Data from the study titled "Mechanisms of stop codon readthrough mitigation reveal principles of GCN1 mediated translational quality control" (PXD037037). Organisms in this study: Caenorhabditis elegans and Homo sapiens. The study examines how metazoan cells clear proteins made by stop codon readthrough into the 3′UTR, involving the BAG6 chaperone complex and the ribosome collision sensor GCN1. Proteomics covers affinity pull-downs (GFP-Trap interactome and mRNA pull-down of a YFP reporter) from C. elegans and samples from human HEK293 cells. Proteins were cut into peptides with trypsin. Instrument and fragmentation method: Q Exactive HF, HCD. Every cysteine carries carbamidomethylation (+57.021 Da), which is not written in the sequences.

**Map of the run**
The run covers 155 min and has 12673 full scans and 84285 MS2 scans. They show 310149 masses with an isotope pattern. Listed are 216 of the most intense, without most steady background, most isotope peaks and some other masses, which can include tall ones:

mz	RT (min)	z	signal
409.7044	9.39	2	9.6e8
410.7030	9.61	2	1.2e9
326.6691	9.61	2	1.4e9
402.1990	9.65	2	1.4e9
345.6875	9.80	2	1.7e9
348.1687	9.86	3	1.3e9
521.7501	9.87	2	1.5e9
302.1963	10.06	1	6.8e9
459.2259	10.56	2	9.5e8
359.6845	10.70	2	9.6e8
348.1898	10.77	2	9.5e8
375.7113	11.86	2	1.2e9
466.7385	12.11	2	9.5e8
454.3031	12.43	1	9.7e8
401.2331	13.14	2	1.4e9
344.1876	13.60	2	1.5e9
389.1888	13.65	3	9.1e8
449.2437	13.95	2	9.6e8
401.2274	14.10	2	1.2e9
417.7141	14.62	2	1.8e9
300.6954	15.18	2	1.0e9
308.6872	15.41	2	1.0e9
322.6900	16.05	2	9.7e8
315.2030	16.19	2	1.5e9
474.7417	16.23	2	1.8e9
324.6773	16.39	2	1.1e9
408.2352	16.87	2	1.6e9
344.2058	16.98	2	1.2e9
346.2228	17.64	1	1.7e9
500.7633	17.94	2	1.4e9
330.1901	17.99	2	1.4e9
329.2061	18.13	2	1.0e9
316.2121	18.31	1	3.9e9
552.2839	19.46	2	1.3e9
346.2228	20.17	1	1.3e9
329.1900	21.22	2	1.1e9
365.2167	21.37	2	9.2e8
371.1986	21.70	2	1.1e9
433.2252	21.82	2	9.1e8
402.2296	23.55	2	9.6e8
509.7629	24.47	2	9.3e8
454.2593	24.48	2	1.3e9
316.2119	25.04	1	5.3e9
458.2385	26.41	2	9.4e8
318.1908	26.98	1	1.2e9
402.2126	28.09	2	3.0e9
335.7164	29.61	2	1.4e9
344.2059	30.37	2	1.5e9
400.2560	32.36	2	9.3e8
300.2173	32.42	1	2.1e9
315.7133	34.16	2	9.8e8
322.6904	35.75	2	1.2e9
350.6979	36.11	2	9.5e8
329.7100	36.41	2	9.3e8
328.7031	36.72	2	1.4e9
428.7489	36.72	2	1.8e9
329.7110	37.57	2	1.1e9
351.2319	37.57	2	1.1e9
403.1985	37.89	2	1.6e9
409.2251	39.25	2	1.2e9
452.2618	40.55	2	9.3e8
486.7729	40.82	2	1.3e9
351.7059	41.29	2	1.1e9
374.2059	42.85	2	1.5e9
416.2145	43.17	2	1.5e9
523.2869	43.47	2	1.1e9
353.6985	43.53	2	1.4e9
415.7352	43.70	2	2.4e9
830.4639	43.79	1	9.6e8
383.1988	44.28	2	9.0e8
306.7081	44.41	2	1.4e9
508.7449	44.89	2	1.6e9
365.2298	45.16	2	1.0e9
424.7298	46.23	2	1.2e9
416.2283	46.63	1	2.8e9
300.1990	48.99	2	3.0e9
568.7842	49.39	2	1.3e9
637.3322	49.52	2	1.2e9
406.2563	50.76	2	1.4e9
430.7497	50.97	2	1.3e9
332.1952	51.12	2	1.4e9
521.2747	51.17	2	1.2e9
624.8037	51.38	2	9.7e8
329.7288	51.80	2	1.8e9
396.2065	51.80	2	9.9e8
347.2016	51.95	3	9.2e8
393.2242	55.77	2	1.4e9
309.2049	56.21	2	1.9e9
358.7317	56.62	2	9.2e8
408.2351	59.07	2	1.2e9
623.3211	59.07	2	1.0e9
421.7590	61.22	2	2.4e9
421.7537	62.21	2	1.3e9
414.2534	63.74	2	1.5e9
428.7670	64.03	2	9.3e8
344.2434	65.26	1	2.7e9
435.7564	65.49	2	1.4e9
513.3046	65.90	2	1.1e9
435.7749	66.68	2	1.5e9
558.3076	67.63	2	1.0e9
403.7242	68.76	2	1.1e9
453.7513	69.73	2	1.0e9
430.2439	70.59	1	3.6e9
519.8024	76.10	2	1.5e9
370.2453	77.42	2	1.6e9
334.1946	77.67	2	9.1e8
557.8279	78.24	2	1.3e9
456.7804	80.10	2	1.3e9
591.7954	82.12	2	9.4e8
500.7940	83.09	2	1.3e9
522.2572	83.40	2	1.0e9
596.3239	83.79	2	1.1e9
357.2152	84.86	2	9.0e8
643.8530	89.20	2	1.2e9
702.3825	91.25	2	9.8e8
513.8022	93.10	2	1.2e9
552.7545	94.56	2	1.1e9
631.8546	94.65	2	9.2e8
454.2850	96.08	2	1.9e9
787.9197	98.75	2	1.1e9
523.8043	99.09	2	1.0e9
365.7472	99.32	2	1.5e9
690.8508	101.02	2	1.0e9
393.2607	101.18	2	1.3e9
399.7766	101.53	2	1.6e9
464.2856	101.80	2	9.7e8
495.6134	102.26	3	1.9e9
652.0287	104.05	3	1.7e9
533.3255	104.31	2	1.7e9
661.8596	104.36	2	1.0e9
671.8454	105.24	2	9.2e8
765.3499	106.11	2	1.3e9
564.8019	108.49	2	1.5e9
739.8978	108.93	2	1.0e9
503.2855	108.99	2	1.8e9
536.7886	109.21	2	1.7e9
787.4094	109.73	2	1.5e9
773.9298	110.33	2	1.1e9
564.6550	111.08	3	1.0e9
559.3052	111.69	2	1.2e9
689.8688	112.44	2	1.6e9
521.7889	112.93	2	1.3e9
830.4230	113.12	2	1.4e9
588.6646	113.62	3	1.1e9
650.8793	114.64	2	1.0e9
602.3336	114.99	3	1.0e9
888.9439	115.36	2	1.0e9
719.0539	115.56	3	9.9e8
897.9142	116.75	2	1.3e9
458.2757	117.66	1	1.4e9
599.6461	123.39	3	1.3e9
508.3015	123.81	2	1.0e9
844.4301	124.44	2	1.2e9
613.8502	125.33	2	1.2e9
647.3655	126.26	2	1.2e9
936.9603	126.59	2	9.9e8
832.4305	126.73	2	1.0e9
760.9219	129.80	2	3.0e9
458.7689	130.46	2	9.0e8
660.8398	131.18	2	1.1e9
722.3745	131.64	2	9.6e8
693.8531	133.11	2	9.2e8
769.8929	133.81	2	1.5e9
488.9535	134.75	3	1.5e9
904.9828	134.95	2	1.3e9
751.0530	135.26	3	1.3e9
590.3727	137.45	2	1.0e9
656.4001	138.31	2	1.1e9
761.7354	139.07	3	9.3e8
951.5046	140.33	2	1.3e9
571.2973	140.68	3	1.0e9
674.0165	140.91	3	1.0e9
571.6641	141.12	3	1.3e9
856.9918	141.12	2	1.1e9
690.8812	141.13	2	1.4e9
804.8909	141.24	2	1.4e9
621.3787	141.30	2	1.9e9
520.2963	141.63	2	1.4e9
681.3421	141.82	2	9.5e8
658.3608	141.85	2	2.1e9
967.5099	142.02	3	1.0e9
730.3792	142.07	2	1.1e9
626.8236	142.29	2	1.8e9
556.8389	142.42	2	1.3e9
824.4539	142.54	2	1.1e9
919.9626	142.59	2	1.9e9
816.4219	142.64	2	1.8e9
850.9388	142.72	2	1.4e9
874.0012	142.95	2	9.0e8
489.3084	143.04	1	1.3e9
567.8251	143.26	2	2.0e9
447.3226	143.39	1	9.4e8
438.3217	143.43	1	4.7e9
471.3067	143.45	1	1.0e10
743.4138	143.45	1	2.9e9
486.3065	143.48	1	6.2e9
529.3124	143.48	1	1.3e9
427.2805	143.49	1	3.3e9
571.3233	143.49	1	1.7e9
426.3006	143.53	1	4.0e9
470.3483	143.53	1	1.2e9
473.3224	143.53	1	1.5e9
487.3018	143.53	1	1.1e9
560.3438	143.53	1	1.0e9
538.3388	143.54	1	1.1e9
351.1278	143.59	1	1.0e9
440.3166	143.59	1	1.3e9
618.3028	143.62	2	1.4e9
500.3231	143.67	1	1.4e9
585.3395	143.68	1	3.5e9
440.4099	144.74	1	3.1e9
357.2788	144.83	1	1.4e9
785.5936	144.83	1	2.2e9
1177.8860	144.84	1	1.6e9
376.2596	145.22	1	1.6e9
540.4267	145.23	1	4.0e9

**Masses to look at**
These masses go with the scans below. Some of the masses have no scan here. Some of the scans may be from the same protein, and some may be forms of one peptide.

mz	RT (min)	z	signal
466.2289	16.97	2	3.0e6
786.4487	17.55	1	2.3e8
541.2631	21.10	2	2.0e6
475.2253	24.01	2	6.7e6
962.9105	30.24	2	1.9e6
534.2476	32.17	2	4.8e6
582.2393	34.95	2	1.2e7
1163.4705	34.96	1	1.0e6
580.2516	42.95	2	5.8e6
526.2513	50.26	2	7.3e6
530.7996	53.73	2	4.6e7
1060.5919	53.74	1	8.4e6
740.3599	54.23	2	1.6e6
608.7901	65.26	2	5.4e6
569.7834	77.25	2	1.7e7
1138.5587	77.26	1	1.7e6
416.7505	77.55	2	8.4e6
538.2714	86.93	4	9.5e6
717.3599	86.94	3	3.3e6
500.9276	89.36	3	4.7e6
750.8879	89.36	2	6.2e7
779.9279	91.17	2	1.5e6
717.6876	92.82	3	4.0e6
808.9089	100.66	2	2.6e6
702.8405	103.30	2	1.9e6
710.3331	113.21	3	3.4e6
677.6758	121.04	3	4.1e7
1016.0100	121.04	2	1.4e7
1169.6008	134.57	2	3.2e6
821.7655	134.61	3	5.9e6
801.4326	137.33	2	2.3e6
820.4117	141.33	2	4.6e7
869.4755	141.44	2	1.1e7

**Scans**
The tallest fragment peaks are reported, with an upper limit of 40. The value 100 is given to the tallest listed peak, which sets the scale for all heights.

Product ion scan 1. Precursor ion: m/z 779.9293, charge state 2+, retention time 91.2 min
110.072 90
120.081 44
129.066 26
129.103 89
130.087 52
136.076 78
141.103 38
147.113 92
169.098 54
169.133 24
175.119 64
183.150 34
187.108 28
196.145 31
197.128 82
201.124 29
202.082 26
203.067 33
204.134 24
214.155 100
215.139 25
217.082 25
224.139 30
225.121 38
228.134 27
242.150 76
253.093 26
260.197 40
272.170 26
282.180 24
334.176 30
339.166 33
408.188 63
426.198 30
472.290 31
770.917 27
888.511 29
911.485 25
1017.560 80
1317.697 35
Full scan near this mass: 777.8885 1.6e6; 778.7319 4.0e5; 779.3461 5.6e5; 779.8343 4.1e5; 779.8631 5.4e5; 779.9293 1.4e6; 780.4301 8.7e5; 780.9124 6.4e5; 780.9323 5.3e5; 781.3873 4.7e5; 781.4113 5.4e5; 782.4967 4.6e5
Peptide candidates:
1. QLNSVETTNALQLK [0.90]
Identified fragments: 147.113 = y1 +K; 260.197 = y2 +L; 888.511 = y8; 1017.560 = y9 +E; 1317.697 = y12 +NSV; 242.150 = b2 +QL; 129.103 = y1-H2O; 130.087 = y1-NH3; 224.139 = b2-H2O; 225.121 = b2-NH3; 339.166 = b3-NH3; 426.198 = b4-NH3; 214.155 = a2; 770.917 = precursor-H2O++

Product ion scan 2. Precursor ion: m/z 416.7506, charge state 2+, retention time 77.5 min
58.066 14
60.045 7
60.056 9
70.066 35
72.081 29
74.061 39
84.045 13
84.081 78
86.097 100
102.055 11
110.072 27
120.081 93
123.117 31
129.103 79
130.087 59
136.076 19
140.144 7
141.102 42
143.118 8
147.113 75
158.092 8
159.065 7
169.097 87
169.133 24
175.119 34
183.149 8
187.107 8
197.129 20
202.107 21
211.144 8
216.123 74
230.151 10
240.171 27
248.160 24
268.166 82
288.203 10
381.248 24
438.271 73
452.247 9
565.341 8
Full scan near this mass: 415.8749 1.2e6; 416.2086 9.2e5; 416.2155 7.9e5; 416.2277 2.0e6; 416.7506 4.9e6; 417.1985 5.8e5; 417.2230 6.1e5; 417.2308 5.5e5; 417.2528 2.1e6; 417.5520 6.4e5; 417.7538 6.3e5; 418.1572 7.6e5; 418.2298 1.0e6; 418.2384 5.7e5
Peptide candidates: no peptide assigned

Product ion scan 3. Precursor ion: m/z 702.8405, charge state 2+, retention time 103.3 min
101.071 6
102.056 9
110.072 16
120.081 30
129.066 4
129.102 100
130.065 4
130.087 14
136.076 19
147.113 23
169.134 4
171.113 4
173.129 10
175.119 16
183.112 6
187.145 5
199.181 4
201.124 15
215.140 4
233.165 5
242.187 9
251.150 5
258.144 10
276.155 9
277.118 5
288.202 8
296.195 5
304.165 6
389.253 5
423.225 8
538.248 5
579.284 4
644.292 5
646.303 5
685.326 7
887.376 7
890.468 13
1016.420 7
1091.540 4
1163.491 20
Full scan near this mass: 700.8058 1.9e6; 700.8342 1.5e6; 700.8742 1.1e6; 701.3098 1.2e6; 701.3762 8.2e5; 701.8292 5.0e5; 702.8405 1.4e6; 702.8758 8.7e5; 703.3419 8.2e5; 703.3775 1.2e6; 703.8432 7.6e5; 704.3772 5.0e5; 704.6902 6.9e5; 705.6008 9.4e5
Peptide candidates:
1. LKFESDFDFEK [0.99]
Identified fragments: 147.113 = y1 +K; 276.155 = y2 +E; 423.225 = y3 +F; 538.248 = y4 +D; 685.326 = y5 +F; 887.376 = y7 +SD; 1016.420 = y8 +E; 1163.491 = y9 +F; 646.303 = y10++ +K; 242.187 = b2 +LK; 389.253 = b3 +F; 129.102 = y1-H2O; 130.087 = y1-NH3; 258.144 = y2-H2O; 102.056 = imm E; 120.081 = imm F

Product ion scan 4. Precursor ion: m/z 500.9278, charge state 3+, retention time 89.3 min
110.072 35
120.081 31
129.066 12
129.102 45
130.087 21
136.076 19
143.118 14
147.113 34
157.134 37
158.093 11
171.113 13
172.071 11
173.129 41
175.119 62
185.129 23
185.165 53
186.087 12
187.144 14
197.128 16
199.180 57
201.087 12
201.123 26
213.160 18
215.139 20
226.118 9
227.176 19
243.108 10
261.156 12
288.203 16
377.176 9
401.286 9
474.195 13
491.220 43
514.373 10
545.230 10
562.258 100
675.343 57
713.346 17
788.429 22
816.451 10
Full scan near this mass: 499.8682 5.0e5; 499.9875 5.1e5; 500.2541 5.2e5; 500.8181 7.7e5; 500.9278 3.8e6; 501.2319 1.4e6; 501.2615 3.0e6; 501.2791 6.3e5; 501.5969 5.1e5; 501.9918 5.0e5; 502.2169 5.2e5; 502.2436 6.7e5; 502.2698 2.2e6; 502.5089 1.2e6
Peptide candidates:
1. LVGGGAEEIIANSDR [0.99]
Identified fragments: 175.119 = y1 +R; 377.176 = y3 +SD; 491.220 = y4 +N; 562.258 = y5 +A; 675.343 = y6 +I; 788.429 = y7 +I; 213.160 = b2 +LV; 713.346 = b8; 158.093 = y1-NH3; 474.195 = y4-NH3; 545.230 = y5-NH3; 185.165 = a2; 129.066 = int GA; 157.134 = int IA-CO; 172.071 = int GGG; 185.129 = int IA; 186.087 = int AN; 199.180 = int II-CO; 201.087 = int AE; 227.176 = int II; 243.108 = int GGGA

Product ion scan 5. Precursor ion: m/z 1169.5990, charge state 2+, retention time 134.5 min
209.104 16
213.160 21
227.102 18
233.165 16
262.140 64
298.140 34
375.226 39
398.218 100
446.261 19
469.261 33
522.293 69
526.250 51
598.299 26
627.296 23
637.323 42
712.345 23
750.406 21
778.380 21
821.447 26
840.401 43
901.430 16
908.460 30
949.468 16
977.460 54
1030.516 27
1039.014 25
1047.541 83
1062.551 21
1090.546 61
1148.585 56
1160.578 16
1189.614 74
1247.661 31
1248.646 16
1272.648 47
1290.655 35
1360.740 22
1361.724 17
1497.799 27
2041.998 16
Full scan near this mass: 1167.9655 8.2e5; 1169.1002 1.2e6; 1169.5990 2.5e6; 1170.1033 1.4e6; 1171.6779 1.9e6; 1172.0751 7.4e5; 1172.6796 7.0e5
Peptide candidates:
1. FIHAENQHLVTPEALDFLDK via the M+1 peak [0.99]
Identified fragments: 262.140 = y2 +DK; 375.226 = y3 +L; 522.293 = y4 +F; 637.323 = y5 +D; 750.406 = y6 +L; 821.447 = y7 +A; 1047.541 = y9 +PE; 1148.585 = y10 +T; 1247.661 = y11 +V; 1360.740 = y12 +L; 1497.799 = y13 +H; 1039.014 = y18++; 398.218 = b3 +FIH; 469.261 = b4 +A; 598.299 = b5 +E; 712.345 = b6 +N; 840.401 = b7 +Q; 977.460 = b8 +H; 1090.546 = b9 +L; 1189.614 = b10 +V; 1290.655 = b11 +T; 908.460 = b16++; 1030.516 = y9-NH3; 1272.648 = b11-H2O; 233.165 = a2; 949.468 = a8; 1062.551 = a9; 1160.578 = precursor-NH3++; 209.104 = int HA; 213.160 = int LV; 227.102 = int PE; 298.140 = int PEA; 526.250 = int PEALD

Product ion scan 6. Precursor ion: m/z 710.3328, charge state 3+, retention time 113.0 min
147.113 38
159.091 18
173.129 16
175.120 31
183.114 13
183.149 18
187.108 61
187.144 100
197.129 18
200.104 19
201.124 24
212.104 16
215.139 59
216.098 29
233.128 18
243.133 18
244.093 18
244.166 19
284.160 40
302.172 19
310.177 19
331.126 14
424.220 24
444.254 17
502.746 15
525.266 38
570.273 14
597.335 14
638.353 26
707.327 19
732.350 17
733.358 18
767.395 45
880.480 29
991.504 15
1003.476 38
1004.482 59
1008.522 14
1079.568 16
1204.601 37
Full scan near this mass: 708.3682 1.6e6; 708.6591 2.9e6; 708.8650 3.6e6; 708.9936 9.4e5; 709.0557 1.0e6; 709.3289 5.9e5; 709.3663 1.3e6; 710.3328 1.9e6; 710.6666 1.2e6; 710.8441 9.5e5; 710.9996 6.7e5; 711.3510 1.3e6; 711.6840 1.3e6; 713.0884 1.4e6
Peptide candidates:
1. TNDEGNGNFTAQLELTNYK [0.99]
Identified fragments: 147.113 = y1 +K; 310.177 = y2 +Y; 424.220 = y3 +N; 525.266 = y4 +T; 638.353 = y5 +L; 767.395 = y6 +E; 880.480 = y7 +L; 1079.568 = y9 +AQ; 216.098 = b2 +TN; 331.126 = b3 +D; 991.504 = y8-NH3

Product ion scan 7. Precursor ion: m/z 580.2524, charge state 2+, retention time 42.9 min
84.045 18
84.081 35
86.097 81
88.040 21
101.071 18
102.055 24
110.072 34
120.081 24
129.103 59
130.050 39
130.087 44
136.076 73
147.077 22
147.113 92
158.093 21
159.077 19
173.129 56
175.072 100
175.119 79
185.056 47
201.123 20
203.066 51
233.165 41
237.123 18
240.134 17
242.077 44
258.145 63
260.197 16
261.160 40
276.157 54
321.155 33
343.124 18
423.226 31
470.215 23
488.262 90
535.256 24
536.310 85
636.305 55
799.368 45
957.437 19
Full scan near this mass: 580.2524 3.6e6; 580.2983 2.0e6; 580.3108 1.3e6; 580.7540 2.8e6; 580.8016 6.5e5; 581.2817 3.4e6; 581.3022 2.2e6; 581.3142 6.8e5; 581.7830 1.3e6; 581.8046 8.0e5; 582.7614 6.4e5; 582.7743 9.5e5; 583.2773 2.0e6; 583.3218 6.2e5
Peptide candidates:
1. DSGTYTCN[Deamidated]IK [0.99]
Identified fragments: 147.113 = y1 +K; 260.197 = y2 +I; 535.256 = y4 +CN[Deamidated]; 636.305 = y5 +T; 799.368 = y6 +Y; 957.437 = y8 +GT; 203.066 = b2 +DS; 129.103 = y1-H2O; 130.087 = y1-NH3; 470.215 = y8-H2O++; 185.056 = b2-H2O; 242.077 = b3-H2O; 343.124 = b4-H2O; 88.040 = a1; 175.072 = a2; 159.077 = int GT; 84.081 = imm K-NH3; 86.097 = imm L/I; 136.076 = imm Y

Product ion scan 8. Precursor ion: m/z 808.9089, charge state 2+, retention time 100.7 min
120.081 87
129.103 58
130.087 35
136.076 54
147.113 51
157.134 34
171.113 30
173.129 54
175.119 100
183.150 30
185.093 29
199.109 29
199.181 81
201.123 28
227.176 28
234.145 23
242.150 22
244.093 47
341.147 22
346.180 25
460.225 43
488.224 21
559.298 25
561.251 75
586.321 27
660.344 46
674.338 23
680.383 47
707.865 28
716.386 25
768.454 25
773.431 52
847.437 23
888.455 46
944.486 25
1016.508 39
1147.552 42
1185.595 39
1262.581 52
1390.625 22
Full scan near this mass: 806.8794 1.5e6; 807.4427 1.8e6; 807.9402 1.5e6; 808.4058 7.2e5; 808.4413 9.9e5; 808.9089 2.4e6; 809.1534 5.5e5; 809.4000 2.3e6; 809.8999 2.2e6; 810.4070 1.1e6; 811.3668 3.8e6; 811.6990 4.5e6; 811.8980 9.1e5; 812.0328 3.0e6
Peptide candidates:
1. LLQDMQDLTVNGNR [0.99]
Identified fragments: 175.119 = y1 +R; 346.180 = y3 +GN; 460.225 = y4 +N; 559.298 = y5 +V; 660.344 = y6 +T; 773.431 = y7 +L; 888.455 = y8 +D; 1016.508 = y9 +Q; 1147.552 = y10 +M; 1262.581 = y11 +D; 1390.625 = y12 +Q; 227.176 = b2 +LL; 199.181 = a2

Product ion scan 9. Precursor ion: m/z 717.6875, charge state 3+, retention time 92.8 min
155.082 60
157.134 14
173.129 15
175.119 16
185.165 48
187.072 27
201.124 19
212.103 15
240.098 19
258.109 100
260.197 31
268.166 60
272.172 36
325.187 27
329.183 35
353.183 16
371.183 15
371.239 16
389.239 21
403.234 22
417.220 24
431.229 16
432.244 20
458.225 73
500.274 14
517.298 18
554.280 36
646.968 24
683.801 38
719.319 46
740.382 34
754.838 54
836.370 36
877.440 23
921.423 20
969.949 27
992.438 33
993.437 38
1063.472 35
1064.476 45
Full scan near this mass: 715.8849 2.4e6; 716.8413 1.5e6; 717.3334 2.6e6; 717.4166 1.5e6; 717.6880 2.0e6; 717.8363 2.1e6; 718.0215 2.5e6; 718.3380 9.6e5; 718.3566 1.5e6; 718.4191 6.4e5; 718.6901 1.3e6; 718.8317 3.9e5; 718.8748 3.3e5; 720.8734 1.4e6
Peptide candidates: unidentified

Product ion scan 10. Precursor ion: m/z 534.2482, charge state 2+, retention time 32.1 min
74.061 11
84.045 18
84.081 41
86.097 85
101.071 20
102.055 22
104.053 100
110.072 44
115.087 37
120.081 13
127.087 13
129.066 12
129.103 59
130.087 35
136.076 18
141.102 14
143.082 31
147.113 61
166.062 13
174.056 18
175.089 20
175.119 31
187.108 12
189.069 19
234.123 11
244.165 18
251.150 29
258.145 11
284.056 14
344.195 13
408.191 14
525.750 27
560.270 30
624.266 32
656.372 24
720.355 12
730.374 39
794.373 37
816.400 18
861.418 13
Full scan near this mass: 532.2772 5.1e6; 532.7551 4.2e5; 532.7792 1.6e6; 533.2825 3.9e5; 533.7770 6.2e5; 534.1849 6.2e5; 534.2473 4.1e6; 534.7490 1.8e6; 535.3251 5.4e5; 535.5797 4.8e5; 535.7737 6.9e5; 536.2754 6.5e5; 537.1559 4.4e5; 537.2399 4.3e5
Peptide candidates:
1. AAMGLSEGGM[Oxidation]K [0.99]
Identified fragments: 147.113 = y1 +K; 408.191 = y4 +GGM[Oxidation]; 624.266 = y6 +SE; 794.373 = y8 +GL; 143.082 = b2 +AA; 129.103 = y1-H2O; 130.087 = y1-NH3; 344.195 = y4-CH4SO; 560.270 = y6-CH4SO; 730.374 = y8-CH4SO; 861.418 = y9-CH4SO; 115.087 = a2; 258.145 = int GLS; 84.045 = imm E-H2O; 84.081 = imm K-NH3; 86.097 = imm L/I; 102.055 = imm E; 104.053 = imm M

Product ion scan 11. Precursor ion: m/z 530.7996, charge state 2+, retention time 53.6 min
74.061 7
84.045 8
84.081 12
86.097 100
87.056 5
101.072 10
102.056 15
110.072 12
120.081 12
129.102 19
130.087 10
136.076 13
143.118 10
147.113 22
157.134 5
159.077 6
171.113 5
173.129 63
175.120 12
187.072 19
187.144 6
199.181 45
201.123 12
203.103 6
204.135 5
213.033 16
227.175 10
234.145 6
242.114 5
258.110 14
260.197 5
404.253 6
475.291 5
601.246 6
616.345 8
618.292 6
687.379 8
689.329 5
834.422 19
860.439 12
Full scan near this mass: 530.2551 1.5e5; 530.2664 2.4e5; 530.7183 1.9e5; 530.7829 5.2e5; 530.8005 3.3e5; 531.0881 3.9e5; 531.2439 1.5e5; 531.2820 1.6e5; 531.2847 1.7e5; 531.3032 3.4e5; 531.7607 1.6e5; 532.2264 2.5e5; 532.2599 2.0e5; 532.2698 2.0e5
Peptide candidates:
1. IITEEAGLSK [0.99]
Identified fragments: 147.113 = y1 +K; 234.145 = y2 +S; 404.253 = y4 +GL; 475.291 = y5 +A; 834.422 = y8 +TEE; 227.175 = b2 +II; 129.102 = y1-H2O; 130.087 = y1-NH3; 199.181 = a2; 258.110 = int EAG; 74.061 = imm T; 84.045 = imm E-H2O; 84.081 = imm K-NH3; 86.097 = imm L/I; 102.056 = imm E

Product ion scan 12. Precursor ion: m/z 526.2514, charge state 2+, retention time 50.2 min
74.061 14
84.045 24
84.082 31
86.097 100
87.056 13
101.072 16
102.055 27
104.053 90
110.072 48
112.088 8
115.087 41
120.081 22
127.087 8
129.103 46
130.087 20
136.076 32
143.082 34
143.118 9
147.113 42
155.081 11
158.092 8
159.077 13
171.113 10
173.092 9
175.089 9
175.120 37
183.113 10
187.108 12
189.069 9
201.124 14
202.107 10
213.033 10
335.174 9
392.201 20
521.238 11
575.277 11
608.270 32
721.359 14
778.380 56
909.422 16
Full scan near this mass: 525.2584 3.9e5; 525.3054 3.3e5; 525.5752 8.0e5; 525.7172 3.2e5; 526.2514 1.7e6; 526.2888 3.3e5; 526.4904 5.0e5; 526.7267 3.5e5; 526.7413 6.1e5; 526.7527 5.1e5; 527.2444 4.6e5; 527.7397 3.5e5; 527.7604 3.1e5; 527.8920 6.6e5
Relative to scan 10, the neutral mass is about 15.99 Da lighter. Shared peaks include that scan's b2 and y1. Shifted by that mass: that scan's y4 to 392.201, y6 to 608.270, y8 to 778.380.
Peptide candidates:
1. AAMGLSEGGMK [0.99]
Identified fragments: 147.113 = y1 +K; 335.174 = y3 +GM; 392.201 = y4 +G; 521.238 = y5 +E; 608.270 = y6 +S; 721.359 = y7 +L; 778.380 = y8 +G; 909.422 = y9 +M; 143.082 = b2 +AA; 129.103 = y1-H2O; 130.087 = y1-NH3; 115.087 = a2; 143.118 = int GL-CO; 171.113 = int GL; 183.113 = int LS-H2O; 189.069 = int MG; 201.124 = int LS; 84.045 = imm E-H2O; 84.082 = imm K-NH3; 86.097 = imm L/I; 102.055 = imm E; 104.053 = imm M

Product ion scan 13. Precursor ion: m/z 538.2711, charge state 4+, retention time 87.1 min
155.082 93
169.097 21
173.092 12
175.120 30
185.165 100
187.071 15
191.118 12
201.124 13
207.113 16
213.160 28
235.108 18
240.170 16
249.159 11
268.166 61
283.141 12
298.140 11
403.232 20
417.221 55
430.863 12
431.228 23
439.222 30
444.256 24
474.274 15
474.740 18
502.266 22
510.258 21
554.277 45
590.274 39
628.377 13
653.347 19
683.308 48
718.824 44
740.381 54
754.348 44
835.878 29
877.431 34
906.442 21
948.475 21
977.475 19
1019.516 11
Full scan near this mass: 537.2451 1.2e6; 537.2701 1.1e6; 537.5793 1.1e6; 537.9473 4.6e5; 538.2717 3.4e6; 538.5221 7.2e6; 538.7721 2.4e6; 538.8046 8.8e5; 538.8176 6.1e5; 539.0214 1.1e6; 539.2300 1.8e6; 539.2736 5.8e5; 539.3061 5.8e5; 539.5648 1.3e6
Peptide candidates:
1. VIPGLYAAGECAAHSVHGANR [0.99]
Identified fragments: 175.120 = y1 +R; 417.221 = y4 +GAN; 554.277 = y5 +H; 653.347 = y6 +V; 740.381 = y7 +S; 877.431 = y8 +H; 439.222 = y8++; 948.475 = y9 +A; 474.740 = y9++; 1019.516 = y10 +A; 510.258 = y10++; 590.274 = y11++ +C; 683.308 = y13++ +GE; 718.824 = y14++ +A; 754.348 = y15++ +A; 835.878 = y16++ +Y; 213.160 = b2 +VI; 185.165 = a2; 155.082 = int PG; 187.071 = int GE; 207.113 = int YA-CO; 235.108 = int YA; 268.166 = int IPG; 431.228 = int PGLY; 502.266 = int PGLYA

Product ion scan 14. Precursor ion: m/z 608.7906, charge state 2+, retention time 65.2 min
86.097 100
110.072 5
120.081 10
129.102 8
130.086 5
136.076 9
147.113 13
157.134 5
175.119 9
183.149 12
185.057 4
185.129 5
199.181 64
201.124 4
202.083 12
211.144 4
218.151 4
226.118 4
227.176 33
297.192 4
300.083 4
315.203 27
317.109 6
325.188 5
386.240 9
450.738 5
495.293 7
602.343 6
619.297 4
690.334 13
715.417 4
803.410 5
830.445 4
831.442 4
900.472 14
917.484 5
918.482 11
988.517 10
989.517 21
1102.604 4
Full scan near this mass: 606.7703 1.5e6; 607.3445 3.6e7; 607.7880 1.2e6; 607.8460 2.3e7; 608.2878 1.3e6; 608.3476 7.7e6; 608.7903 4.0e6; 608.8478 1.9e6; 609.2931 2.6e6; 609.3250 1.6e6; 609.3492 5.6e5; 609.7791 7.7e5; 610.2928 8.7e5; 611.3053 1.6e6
Peptide candidates:
1. SNDPIAQNW[Oxidation]R [0.70]
Identified fragments: 175.119 = y1 +R; 619.297 = y4 +QNW[Oxidation]; 690.334 = y5 +A; 803.410 = y6 +I; 900.472 = y7 +P; 450.738 = y7++; 202.083 = b2 +SN; 317.109 = b3 +D; 185.057 = b2-NH3; 300.083 = b3-NH3; 86.097 = imm L/I

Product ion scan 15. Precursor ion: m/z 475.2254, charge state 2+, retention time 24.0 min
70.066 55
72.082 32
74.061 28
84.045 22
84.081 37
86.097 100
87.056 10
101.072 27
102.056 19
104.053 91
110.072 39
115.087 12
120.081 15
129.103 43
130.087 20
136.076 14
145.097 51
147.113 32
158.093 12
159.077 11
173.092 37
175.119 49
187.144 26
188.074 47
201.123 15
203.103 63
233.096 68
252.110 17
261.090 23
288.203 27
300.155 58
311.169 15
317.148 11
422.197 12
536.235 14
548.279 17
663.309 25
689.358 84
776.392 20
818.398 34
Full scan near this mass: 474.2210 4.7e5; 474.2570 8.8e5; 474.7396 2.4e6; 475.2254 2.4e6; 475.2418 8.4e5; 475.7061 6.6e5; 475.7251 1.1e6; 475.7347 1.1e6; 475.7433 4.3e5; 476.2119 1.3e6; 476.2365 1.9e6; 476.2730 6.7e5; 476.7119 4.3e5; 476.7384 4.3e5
Peptide candidates:
1. MEGSQELR [0.95]
Identified fragments: 175.119 = y1 +R; 288.203 = y2 +L; 689.358 = y6; 818.398 = y7 +E; 261.090 = b2 +ME; 158.093 = y1-NH3; 233.096 = a2; 84.045 = imm E-H2O; 86.097 = imm L/I; 101.072 = imm Q; 102.056 = imm E; 104.053 = imm M

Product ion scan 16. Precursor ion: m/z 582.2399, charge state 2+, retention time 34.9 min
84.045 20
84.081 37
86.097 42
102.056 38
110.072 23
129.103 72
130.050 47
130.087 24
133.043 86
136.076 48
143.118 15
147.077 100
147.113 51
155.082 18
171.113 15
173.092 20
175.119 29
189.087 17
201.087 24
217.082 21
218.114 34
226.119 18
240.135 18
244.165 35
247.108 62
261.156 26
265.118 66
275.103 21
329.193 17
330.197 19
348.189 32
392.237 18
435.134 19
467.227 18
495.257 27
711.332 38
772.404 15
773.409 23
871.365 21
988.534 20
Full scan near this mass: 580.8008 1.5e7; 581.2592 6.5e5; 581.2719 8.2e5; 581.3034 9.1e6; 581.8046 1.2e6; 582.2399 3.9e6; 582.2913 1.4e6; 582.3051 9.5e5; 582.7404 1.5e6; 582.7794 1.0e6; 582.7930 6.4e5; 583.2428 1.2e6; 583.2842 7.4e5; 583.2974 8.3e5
Peptide candidates:
1. EYCSEFSNK [0.99]
Identified fragments: 147.113 = y1 +K; 261.156 = y2 +N; 348.189 = y3 +S; 495.257 = y4 +F; 711.332 = y6 +SE; 871.365 = y7 +C; 129.103 = y1-H2O; 130.087 = y1-NH3; 275.103 = b2-H2O; 435.134 = b3-H2O; 102.056 = a1; 265.118 = a2; 84.045 = imm E-H2O; 84.081 = imm K-NH3; 133.043 = imm C(cam); 136.076 = imm Y

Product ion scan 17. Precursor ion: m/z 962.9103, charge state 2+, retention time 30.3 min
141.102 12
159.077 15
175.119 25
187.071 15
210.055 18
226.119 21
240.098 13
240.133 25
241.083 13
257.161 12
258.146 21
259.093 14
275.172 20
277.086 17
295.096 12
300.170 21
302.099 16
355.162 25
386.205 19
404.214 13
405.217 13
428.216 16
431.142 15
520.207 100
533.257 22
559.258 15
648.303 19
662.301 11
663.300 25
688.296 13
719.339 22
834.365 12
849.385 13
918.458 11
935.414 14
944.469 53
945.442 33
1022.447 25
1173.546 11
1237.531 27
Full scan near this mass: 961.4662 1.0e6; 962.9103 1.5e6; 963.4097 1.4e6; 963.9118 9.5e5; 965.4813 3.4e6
Peptide candidates:
1. ASVDGEESQSTDAKPQEM[Oxidation] [0.99]
Identified fragments: 295.096 = y2 +EM[Oxidation]; 520.207 = y4 +PQ; 648.303 = y5 +K; 719.339 = y6 +A; 834.365 = y7 +D; 935.414 = y8 +T; 1022.447 = y9 +S; 1237.531 = y11 +SQ; 159.077 = b2 +AS; 258.146 = b3 +V; 277.086 = y2-H2O; 1173.546 = y11-CH4SO; 240.133 = b3-H2O; 355.162 = b4-H2O; 187.071 = int GE; 226.119 = int PQ; 241.083 = int EE-H2O; 259.093 = int EE; 302.099 = int DGE; 431.142 = int DGEE

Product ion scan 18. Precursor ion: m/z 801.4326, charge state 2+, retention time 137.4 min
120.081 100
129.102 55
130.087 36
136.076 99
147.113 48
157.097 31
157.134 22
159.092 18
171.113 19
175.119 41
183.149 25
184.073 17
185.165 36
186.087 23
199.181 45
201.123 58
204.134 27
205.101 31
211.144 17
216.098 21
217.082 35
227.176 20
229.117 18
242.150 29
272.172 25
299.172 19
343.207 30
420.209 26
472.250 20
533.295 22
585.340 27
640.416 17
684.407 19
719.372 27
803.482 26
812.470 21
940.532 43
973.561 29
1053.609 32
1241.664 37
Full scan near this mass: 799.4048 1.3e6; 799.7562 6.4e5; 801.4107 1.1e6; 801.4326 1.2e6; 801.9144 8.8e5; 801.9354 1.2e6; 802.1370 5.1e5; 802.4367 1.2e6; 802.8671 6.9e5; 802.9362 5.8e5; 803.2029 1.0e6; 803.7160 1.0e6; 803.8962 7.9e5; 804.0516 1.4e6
Peptide candidates:
1. LLQSINDVWLTDGK [0.90]
Identified fragments: 147.113 = y1 +K; 204.134 = y2 +G; 420.209 = y4 +TD; 533.295 = y5 +L; 719.372 = y6 +W; 227.176 = b2 +LL; 129.102 = y1-H2O; 130.087 = y1-NH3; 199.181 = a2; 159.092 = imm W

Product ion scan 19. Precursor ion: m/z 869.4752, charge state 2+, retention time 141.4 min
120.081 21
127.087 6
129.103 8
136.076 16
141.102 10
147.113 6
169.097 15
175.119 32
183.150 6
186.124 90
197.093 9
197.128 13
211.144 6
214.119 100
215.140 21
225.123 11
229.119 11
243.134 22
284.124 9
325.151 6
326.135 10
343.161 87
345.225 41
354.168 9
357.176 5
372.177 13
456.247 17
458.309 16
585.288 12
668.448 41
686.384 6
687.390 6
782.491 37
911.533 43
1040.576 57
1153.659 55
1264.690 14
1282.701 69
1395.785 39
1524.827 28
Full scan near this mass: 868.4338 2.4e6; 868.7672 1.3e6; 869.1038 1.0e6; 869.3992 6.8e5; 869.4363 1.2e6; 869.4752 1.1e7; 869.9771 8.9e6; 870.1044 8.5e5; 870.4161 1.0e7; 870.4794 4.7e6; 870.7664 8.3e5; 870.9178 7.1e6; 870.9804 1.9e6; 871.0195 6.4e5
Peptide candidates:
1. NVEIELEENPIIGIR [0.99]
Identified fragments: 175.119 = y1 +R; 345.225 = y3 +GI; 458.309 = y4 +I; 668.448 = y6 +PI; 782.491 = y7 +N; 911.533 = y8 +E; 1040.576 = y9 +E; 1153.659 = y10 +L; 1282.701 = y11 +E; 1395.785 = y12 +I; 1524.827 = y13 +E; 214.119 = b2 +NV; 343.161 = b3 +E; 456.247 = b4 +I; 585.288 = b5 +E; 1264.690 = y11-H2O; 197.093 = b2-NH3; 325.151 = b3-H2O; 326.135 = b3-NH3; 186.124 = a2; 183.150 = int PI-CO; 211.144 = int PI; 215.140 = int EI-CO; 225.123 = int EI-H2O; 229.119 = int VE; 243.134 = int EI; 354.168 = int EIE-H2O; 372.177 = int EIE

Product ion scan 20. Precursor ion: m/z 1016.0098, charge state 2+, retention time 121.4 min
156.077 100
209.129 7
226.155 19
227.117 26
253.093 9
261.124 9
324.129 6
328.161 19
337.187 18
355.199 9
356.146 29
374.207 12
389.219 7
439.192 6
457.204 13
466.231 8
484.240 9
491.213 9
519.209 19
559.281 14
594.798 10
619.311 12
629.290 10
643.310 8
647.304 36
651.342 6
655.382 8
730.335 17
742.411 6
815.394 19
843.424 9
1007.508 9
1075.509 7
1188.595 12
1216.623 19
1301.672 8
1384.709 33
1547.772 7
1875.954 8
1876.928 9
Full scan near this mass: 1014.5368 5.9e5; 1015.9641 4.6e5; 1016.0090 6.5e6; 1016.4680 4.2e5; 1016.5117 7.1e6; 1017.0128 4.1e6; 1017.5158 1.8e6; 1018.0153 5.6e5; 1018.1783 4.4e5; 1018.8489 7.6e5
Peptide candidates:
1. KPEEYPAPYLLSSVETAH [0.98]
Identified fragments: 156.077 = y1 +H; 227.117 = y2 +A; 328.161 = y3 +T; 457.204 = y4 +E; 643.310 = y6 +SV; 730.335 = y7 +S; 843.424 = y8 +L; 1216.623 = y11 +PYL; 1384.709 = y13 +PA; 1547.772 = y14 +Y; 226.155 = b2 +KP; 355.199 = b3 +E; 484.240 = b4 +E; 647.304 = b5 +Y; 815.394 = b7 +PA; 1075.509 = b9 +PY; 1188.595 = b10 +L; 594.798 = b10++; 1301.672 = b11 +L; 651.342 = b11++; 1875.954 = b17; 439.192 = y4-H2O; 209.129 = b2-NH3; 337.187 = b3-H2O; 466.231 = b4-H2O; 629.290 = b5-H2O; 619.311 = a5; 1007.508 = precursor-NH3++; 261.124 = int YP; 356.146 = int PEE; 374.207 = int PYL; 519.209 = int PEEY; 655.382 = int PAPYLL

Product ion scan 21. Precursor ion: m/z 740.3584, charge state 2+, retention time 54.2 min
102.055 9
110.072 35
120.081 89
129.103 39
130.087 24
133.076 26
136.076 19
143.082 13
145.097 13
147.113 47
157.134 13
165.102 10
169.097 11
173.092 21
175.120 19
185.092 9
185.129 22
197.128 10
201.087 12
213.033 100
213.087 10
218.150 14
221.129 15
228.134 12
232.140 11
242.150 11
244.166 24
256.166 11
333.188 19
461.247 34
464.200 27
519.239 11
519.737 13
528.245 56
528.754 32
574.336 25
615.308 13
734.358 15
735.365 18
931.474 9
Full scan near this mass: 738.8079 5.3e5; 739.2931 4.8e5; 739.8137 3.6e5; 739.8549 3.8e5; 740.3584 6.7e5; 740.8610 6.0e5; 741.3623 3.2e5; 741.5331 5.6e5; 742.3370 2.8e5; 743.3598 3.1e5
Peptide candidates:
1. FTNDANETAAANLK [0.60]
Identified fragments: 147.113 = y1 +K; 931.474 = y9; 129.103 = y1-H2O; 130.087 = y1-NH3; 221.129 = a2; 102.055 = imm E; 120.081 = imm F

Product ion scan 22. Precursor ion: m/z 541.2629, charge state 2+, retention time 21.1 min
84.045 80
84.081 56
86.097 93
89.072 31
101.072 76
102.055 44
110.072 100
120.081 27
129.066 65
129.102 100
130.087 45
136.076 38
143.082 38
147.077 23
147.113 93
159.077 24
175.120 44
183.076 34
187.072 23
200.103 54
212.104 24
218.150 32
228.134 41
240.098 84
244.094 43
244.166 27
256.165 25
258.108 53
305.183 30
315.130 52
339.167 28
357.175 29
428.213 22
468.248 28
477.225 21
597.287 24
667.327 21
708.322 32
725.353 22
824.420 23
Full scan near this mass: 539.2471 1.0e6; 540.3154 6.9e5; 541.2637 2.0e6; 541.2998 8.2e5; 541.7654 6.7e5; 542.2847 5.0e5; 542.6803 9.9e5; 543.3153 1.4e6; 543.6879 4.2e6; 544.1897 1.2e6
Peptide candidates:
1. EQVQEYSAK [0.99]
Identified fragments: 147.113 = y1 +K; 218.150 = y2 +A; 305.183 = y3 +S; 468.248 = y4 +Y; 597.287 = y5 +E; 725.353 = y6 +Q; 824.420 = y7 +V; 258.108 = b2 +EQ; 357.175 = b3 +V; 129.102 = y1-H2O; 130.087 = y1-NH3; 708.322 = y6-NH3; 240.098 = b2-H2O; 339.167 = b3-H2O; 102.055 = a1; 84.045 = imm E-H2O; 84.081 = imm K-NH3; 101.072 = imm Q; 136.076 = imm Y

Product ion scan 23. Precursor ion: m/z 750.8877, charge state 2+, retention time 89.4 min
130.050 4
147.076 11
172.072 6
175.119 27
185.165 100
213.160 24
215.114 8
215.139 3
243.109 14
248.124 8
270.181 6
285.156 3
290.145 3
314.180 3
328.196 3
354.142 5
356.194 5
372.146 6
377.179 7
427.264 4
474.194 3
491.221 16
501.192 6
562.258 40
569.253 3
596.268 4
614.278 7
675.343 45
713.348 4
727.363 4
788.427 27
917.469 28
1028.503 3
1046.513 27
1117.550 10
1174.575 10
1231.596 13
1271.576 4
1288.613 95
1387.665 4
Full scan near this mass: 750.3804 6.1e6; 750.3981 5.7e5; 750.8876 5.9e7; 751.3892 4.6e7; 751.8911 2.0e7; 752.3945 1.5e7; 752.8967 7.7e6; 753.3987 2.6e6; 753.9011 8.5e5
The same neutral mass as scan 4, in a different charge state and at about the same time. Recurring here: that scan's b2, b8, y1, y3, y4, y5, y6 and y7.
Peptide candidates:
1. LVGGGAEEIIANSDR [0.99]
Identified fragments: 175.119 = y1 +R; 290.145 = y2 +D; 377.179 = y3 +S; 491.221 = y4 +N; 562.258 = y5 +A; 675.343 = y6 +I; 788.427 = y7 +I; 917.469 = y8 +E; 1046.513 = y9 +E; 1117.550 = y10 +A; 1174.575 = y11 +G; 1231.596 = y12 +G; 1288.613 = y13 +G; 213.160 = b2 +LV; 270.181 = b3 +G; 713.348 = b8; 474.194 = y4-NH3; 1028.503 = y9-H2O; 1271.576 = y13-NH3; 185.165 = a2; 172.072 = int GGG; 243.109 = int GGGA

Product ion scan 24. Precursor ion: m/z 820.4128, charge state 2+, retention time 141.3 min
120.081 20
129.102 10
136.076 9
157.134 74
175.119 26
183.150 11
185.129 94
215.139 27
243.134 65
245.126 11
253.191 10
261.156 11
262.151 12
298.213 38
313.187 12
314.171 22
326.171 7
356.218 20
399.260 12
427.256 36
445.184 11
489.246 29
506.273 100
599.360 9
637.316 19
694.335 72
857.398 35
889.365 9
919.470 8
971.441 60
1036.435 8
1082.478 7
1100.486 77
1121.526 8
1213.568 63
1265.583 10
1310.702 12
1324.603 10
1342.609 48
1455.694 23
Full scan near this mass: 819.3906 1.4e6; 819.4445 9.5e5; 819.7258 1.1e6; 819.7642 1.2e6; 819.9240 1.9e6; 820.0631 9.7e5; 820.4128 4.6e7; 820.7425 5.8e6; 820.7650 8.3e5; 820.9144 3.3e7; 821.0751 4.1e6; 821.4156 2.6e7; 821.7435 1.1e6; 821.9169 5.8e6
Peptide candidates:
1. AIIELENYGMPFSR [0.99]
Identified fragments: 175.119 = y1 +R; 262.151 = y2 +S; 506.273 = y4 +PF; 637.316 = y5 +M; 694.335 = y6 +G; 857.398 = y7 +Y; 971.441 = y8 +N; 1100.486 = y9 +E; 1213.568 = y10 +L; 1342.609 = y11 +E; 1455.694 = y12 +I; 185.129 = b2 +AI; 298.213 = b3 +I; 427.256 = b4 +E; 245.126 = y2-NH3; 489.246 = y4-NH3; 1082.478 = y9-H2O; 1324.603 = y11-H2O; 157.134 = a2; 399.260 = a4; 215.139 = int IE-CO; 243.134 = int IE; 356.218 = int IIE; 120.081 = imm F; 136.076 = imm Y

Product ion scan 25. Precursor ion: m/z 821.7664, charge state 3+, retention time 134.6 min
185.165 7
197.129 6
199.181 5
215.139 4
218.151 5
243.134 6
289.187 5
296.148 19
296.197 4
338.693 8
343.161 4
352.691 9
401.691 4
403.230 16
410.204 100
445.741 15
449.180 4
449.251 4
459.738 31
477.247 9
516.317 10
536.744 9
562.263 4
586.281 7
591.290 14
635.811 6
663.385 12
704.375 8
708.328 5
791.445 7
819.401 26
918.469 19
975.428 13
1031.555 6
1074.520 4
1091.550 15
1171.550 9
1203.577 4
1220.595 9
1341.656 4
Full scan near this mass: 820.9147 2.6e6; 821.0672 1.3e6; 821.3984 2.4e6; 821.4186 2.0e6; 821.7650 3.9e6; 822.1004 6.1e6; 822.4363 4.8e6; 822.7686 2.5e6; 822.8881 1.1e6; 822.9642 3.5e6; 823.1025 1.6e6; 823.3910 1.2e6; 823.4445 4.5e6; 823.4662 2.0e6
Peptide candidates: no peptide assigned

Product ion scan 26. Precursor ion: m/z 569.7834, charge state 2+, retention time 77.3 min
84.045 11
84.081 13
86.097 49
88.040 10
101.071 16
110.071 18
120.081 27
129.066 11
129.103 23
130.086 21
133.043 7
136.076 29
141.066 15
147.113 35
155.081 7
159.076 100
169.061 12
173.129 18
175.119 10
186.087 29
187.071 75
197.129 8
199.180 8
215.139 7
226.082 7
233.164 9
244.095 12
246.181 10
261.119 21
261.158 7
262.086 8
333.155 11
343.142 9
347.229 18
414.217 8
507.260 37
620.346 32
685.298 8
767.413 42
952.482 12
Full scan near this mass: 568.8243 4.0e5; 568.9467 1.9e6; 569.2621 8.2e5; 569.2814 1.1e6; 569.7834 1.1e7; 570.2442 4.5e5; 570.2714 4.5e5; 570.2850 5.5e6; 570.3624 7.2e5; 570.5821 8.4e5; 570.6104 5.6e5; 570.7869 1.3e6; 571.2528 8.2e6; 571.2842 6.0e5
Peptide candidates:
1. DAGQFICTVK [0.99]
Identified fragments: 147.113 = y1 +K; 246.181 = y2 +V; 347.229 = y3 +T; 507.260 = y4 +C; 620.346 = y5 +I; 767.413 = y6 +F; 187.071 = b2 +DA; 244.095 = b3 +G; 129.103 = y1-H2O; 130.086 = y1-NH3; 169.061 = b2-H2O; 226.082 = b3-H2O; 88.040 = a1; 159.076 = a2; 129.066 = int AG; 186.087 = int GQ; 233.164 = int FI-CO; 261.158 = int FI; 262.086 = int CT; 333.155 = int GQF; 84.045 = imm Q-NH3; 84.081 = imm K-NH3; 86.097 = imm L/I; 101.071 = imm Q; 120.081 = imm F; 133.043 = imm C(cam)

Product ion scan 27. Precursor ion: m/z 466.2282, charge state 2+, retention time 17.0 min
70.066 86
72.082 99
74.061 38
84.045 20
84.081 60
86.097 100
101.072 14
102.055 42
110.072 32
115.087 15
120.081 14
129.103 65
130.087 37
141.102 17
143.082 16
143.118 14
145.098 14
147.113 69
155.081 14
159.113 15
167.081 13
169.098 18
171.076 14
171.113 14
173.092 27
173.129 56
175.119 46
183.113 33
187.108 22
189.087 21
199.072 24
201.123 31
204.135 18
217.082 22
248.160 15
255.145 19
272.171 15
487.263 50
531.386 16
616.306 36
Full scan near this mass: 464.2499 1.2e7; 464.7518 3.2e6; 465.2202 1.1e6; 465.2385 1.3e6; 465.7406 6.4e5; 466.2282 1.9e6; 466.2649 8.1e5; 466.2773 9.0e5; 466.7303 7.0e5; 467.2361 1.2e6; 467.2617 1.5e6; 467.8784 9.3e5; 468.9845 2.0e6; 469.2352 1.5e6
Peptide candidates:
1. ESVEGASPR [0.99]
Identified fragments: 175.119 = y1 +R; 272.171 = y2 +P; 487.263 = y5 +GAS; 616.306 = y6 +E; 217.082 = b2 +ES; 255.145 = y2-NH3; 199.072 = b2-H2O; 102.055 = a1; 189.087 = a2; 70.066 = imm P; 72.082 = imm V; 84.045 = imm E-H2O

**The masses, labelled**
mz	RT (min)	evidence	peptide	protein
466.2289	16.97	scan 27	ESVEGASPR	pck-3
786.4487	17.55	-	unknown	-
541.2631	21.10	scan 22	EQVQEYSAK	Transport and Golgi organization protein 1 homolog (Q22666)
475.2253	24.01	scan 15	MEGSQELR	sco-1
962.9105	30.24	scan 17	ASVDGEESQSTDAKPQEM[Oxidation]	cey-2
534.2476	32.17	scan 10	AAMGLSEGGM[Oxidation]K	sdha-2
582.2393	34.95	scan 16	EYCSEFSNK	sco-1
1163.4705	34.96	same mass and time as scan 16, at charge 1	EYCSEFSNK	sco-1
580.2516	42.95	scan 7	DSGTYTCN[Deamidated]IK	dim-1
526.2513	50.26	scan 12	AAMGLSEGGMK	sdha-2
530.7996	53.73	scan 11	IITEEAGLSK	cey-2
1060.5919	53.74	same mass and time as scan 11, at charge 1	IITEEAGLSK	cey-2
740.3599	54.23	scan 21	FTNDANETAAANLK (uncertain)	xrn-2, if the peptide is right
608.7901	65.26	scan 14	SNDPIAQNW[Oxidation]R (uncertain)	K12H4.5, if the peptide is right
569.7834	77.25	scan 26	DAGQFICTVK	dim-1
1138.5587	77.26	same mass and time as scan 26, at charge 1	DAGQFICTVK	dim-1
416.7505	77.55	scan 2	unknown	-
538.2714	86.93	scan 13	VIPGLYAAGECAAHSVHGANR	sdha-2
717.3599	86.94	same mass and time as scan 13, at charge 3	VIPGLYAAGECAAHSVHGANR	sdha-2
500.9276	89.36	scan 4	LVGGGAEEIIANSDR	dim-1
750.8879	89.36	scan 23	LVGGGAEEIIANSDR	dim-1
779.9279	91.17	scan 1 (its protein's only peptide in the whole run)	QLNSVETTNALQLK	Transposase (C7IVR7) (rests on one peptide)
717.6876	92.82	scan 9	unknown	-
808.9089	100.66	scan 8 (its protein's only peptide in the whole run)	LLQDMQDLTVNGNR	C14B1.8 (rests on one peptide)
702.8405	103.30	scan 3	LKFESDFDFEK	car-1
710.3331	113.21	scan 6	TNDEGNGNFTAQLELTNYK	dim-1
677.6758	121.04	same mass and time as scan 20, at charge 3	KPEEYPAPYLLSSVETAH	K12H4.5
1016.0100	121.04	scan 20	KPEEYPAPYLLSSVETAH	K12H4.5
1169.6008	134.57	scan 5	FIHAENQHLVTPEALDFLDK via the M+1 peak	kin-3
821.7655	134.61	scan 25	unknown	-
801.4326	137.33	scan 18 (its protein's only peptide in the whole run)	LLQSINDVWLTDGK	B0361.3 (rests on one peptide)
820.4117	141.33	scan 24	AIIELENYGMPFSR	sdha-2
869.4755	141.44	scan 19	NVEIELEENPIIGIR	mrpl-28

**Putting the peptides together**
- Scans 4, 6, 7, 23 and 26: 4 peptides of Disorganized muscle protein 1 (dim-1, Q18066). These scans cover residues 458-472, 499-508, 583-601 and 604-613 of its 640 residues.
- Scans 10, 12, 13 and 24: 3 peptides of Succinate dehydrogenase [ubiquinone] flavoprotein subunit, mitochondrial (sdha-2, O44954). These scans cover residues 50-60, 123-136 and 406-426 of its 640 residues.
- Scans 11 and 17: 2 peptides of CSD domain-containing protein (cey-2, P91306). These scans cover residues 162-179 and 236-245 of its 267 residues.
- Scans 15 and 16: 2 peptides of Thioredoxin domain-containing protein (sco-1, Q17557). These scans cover residues 150-157 and 216-224 of its 312 residues.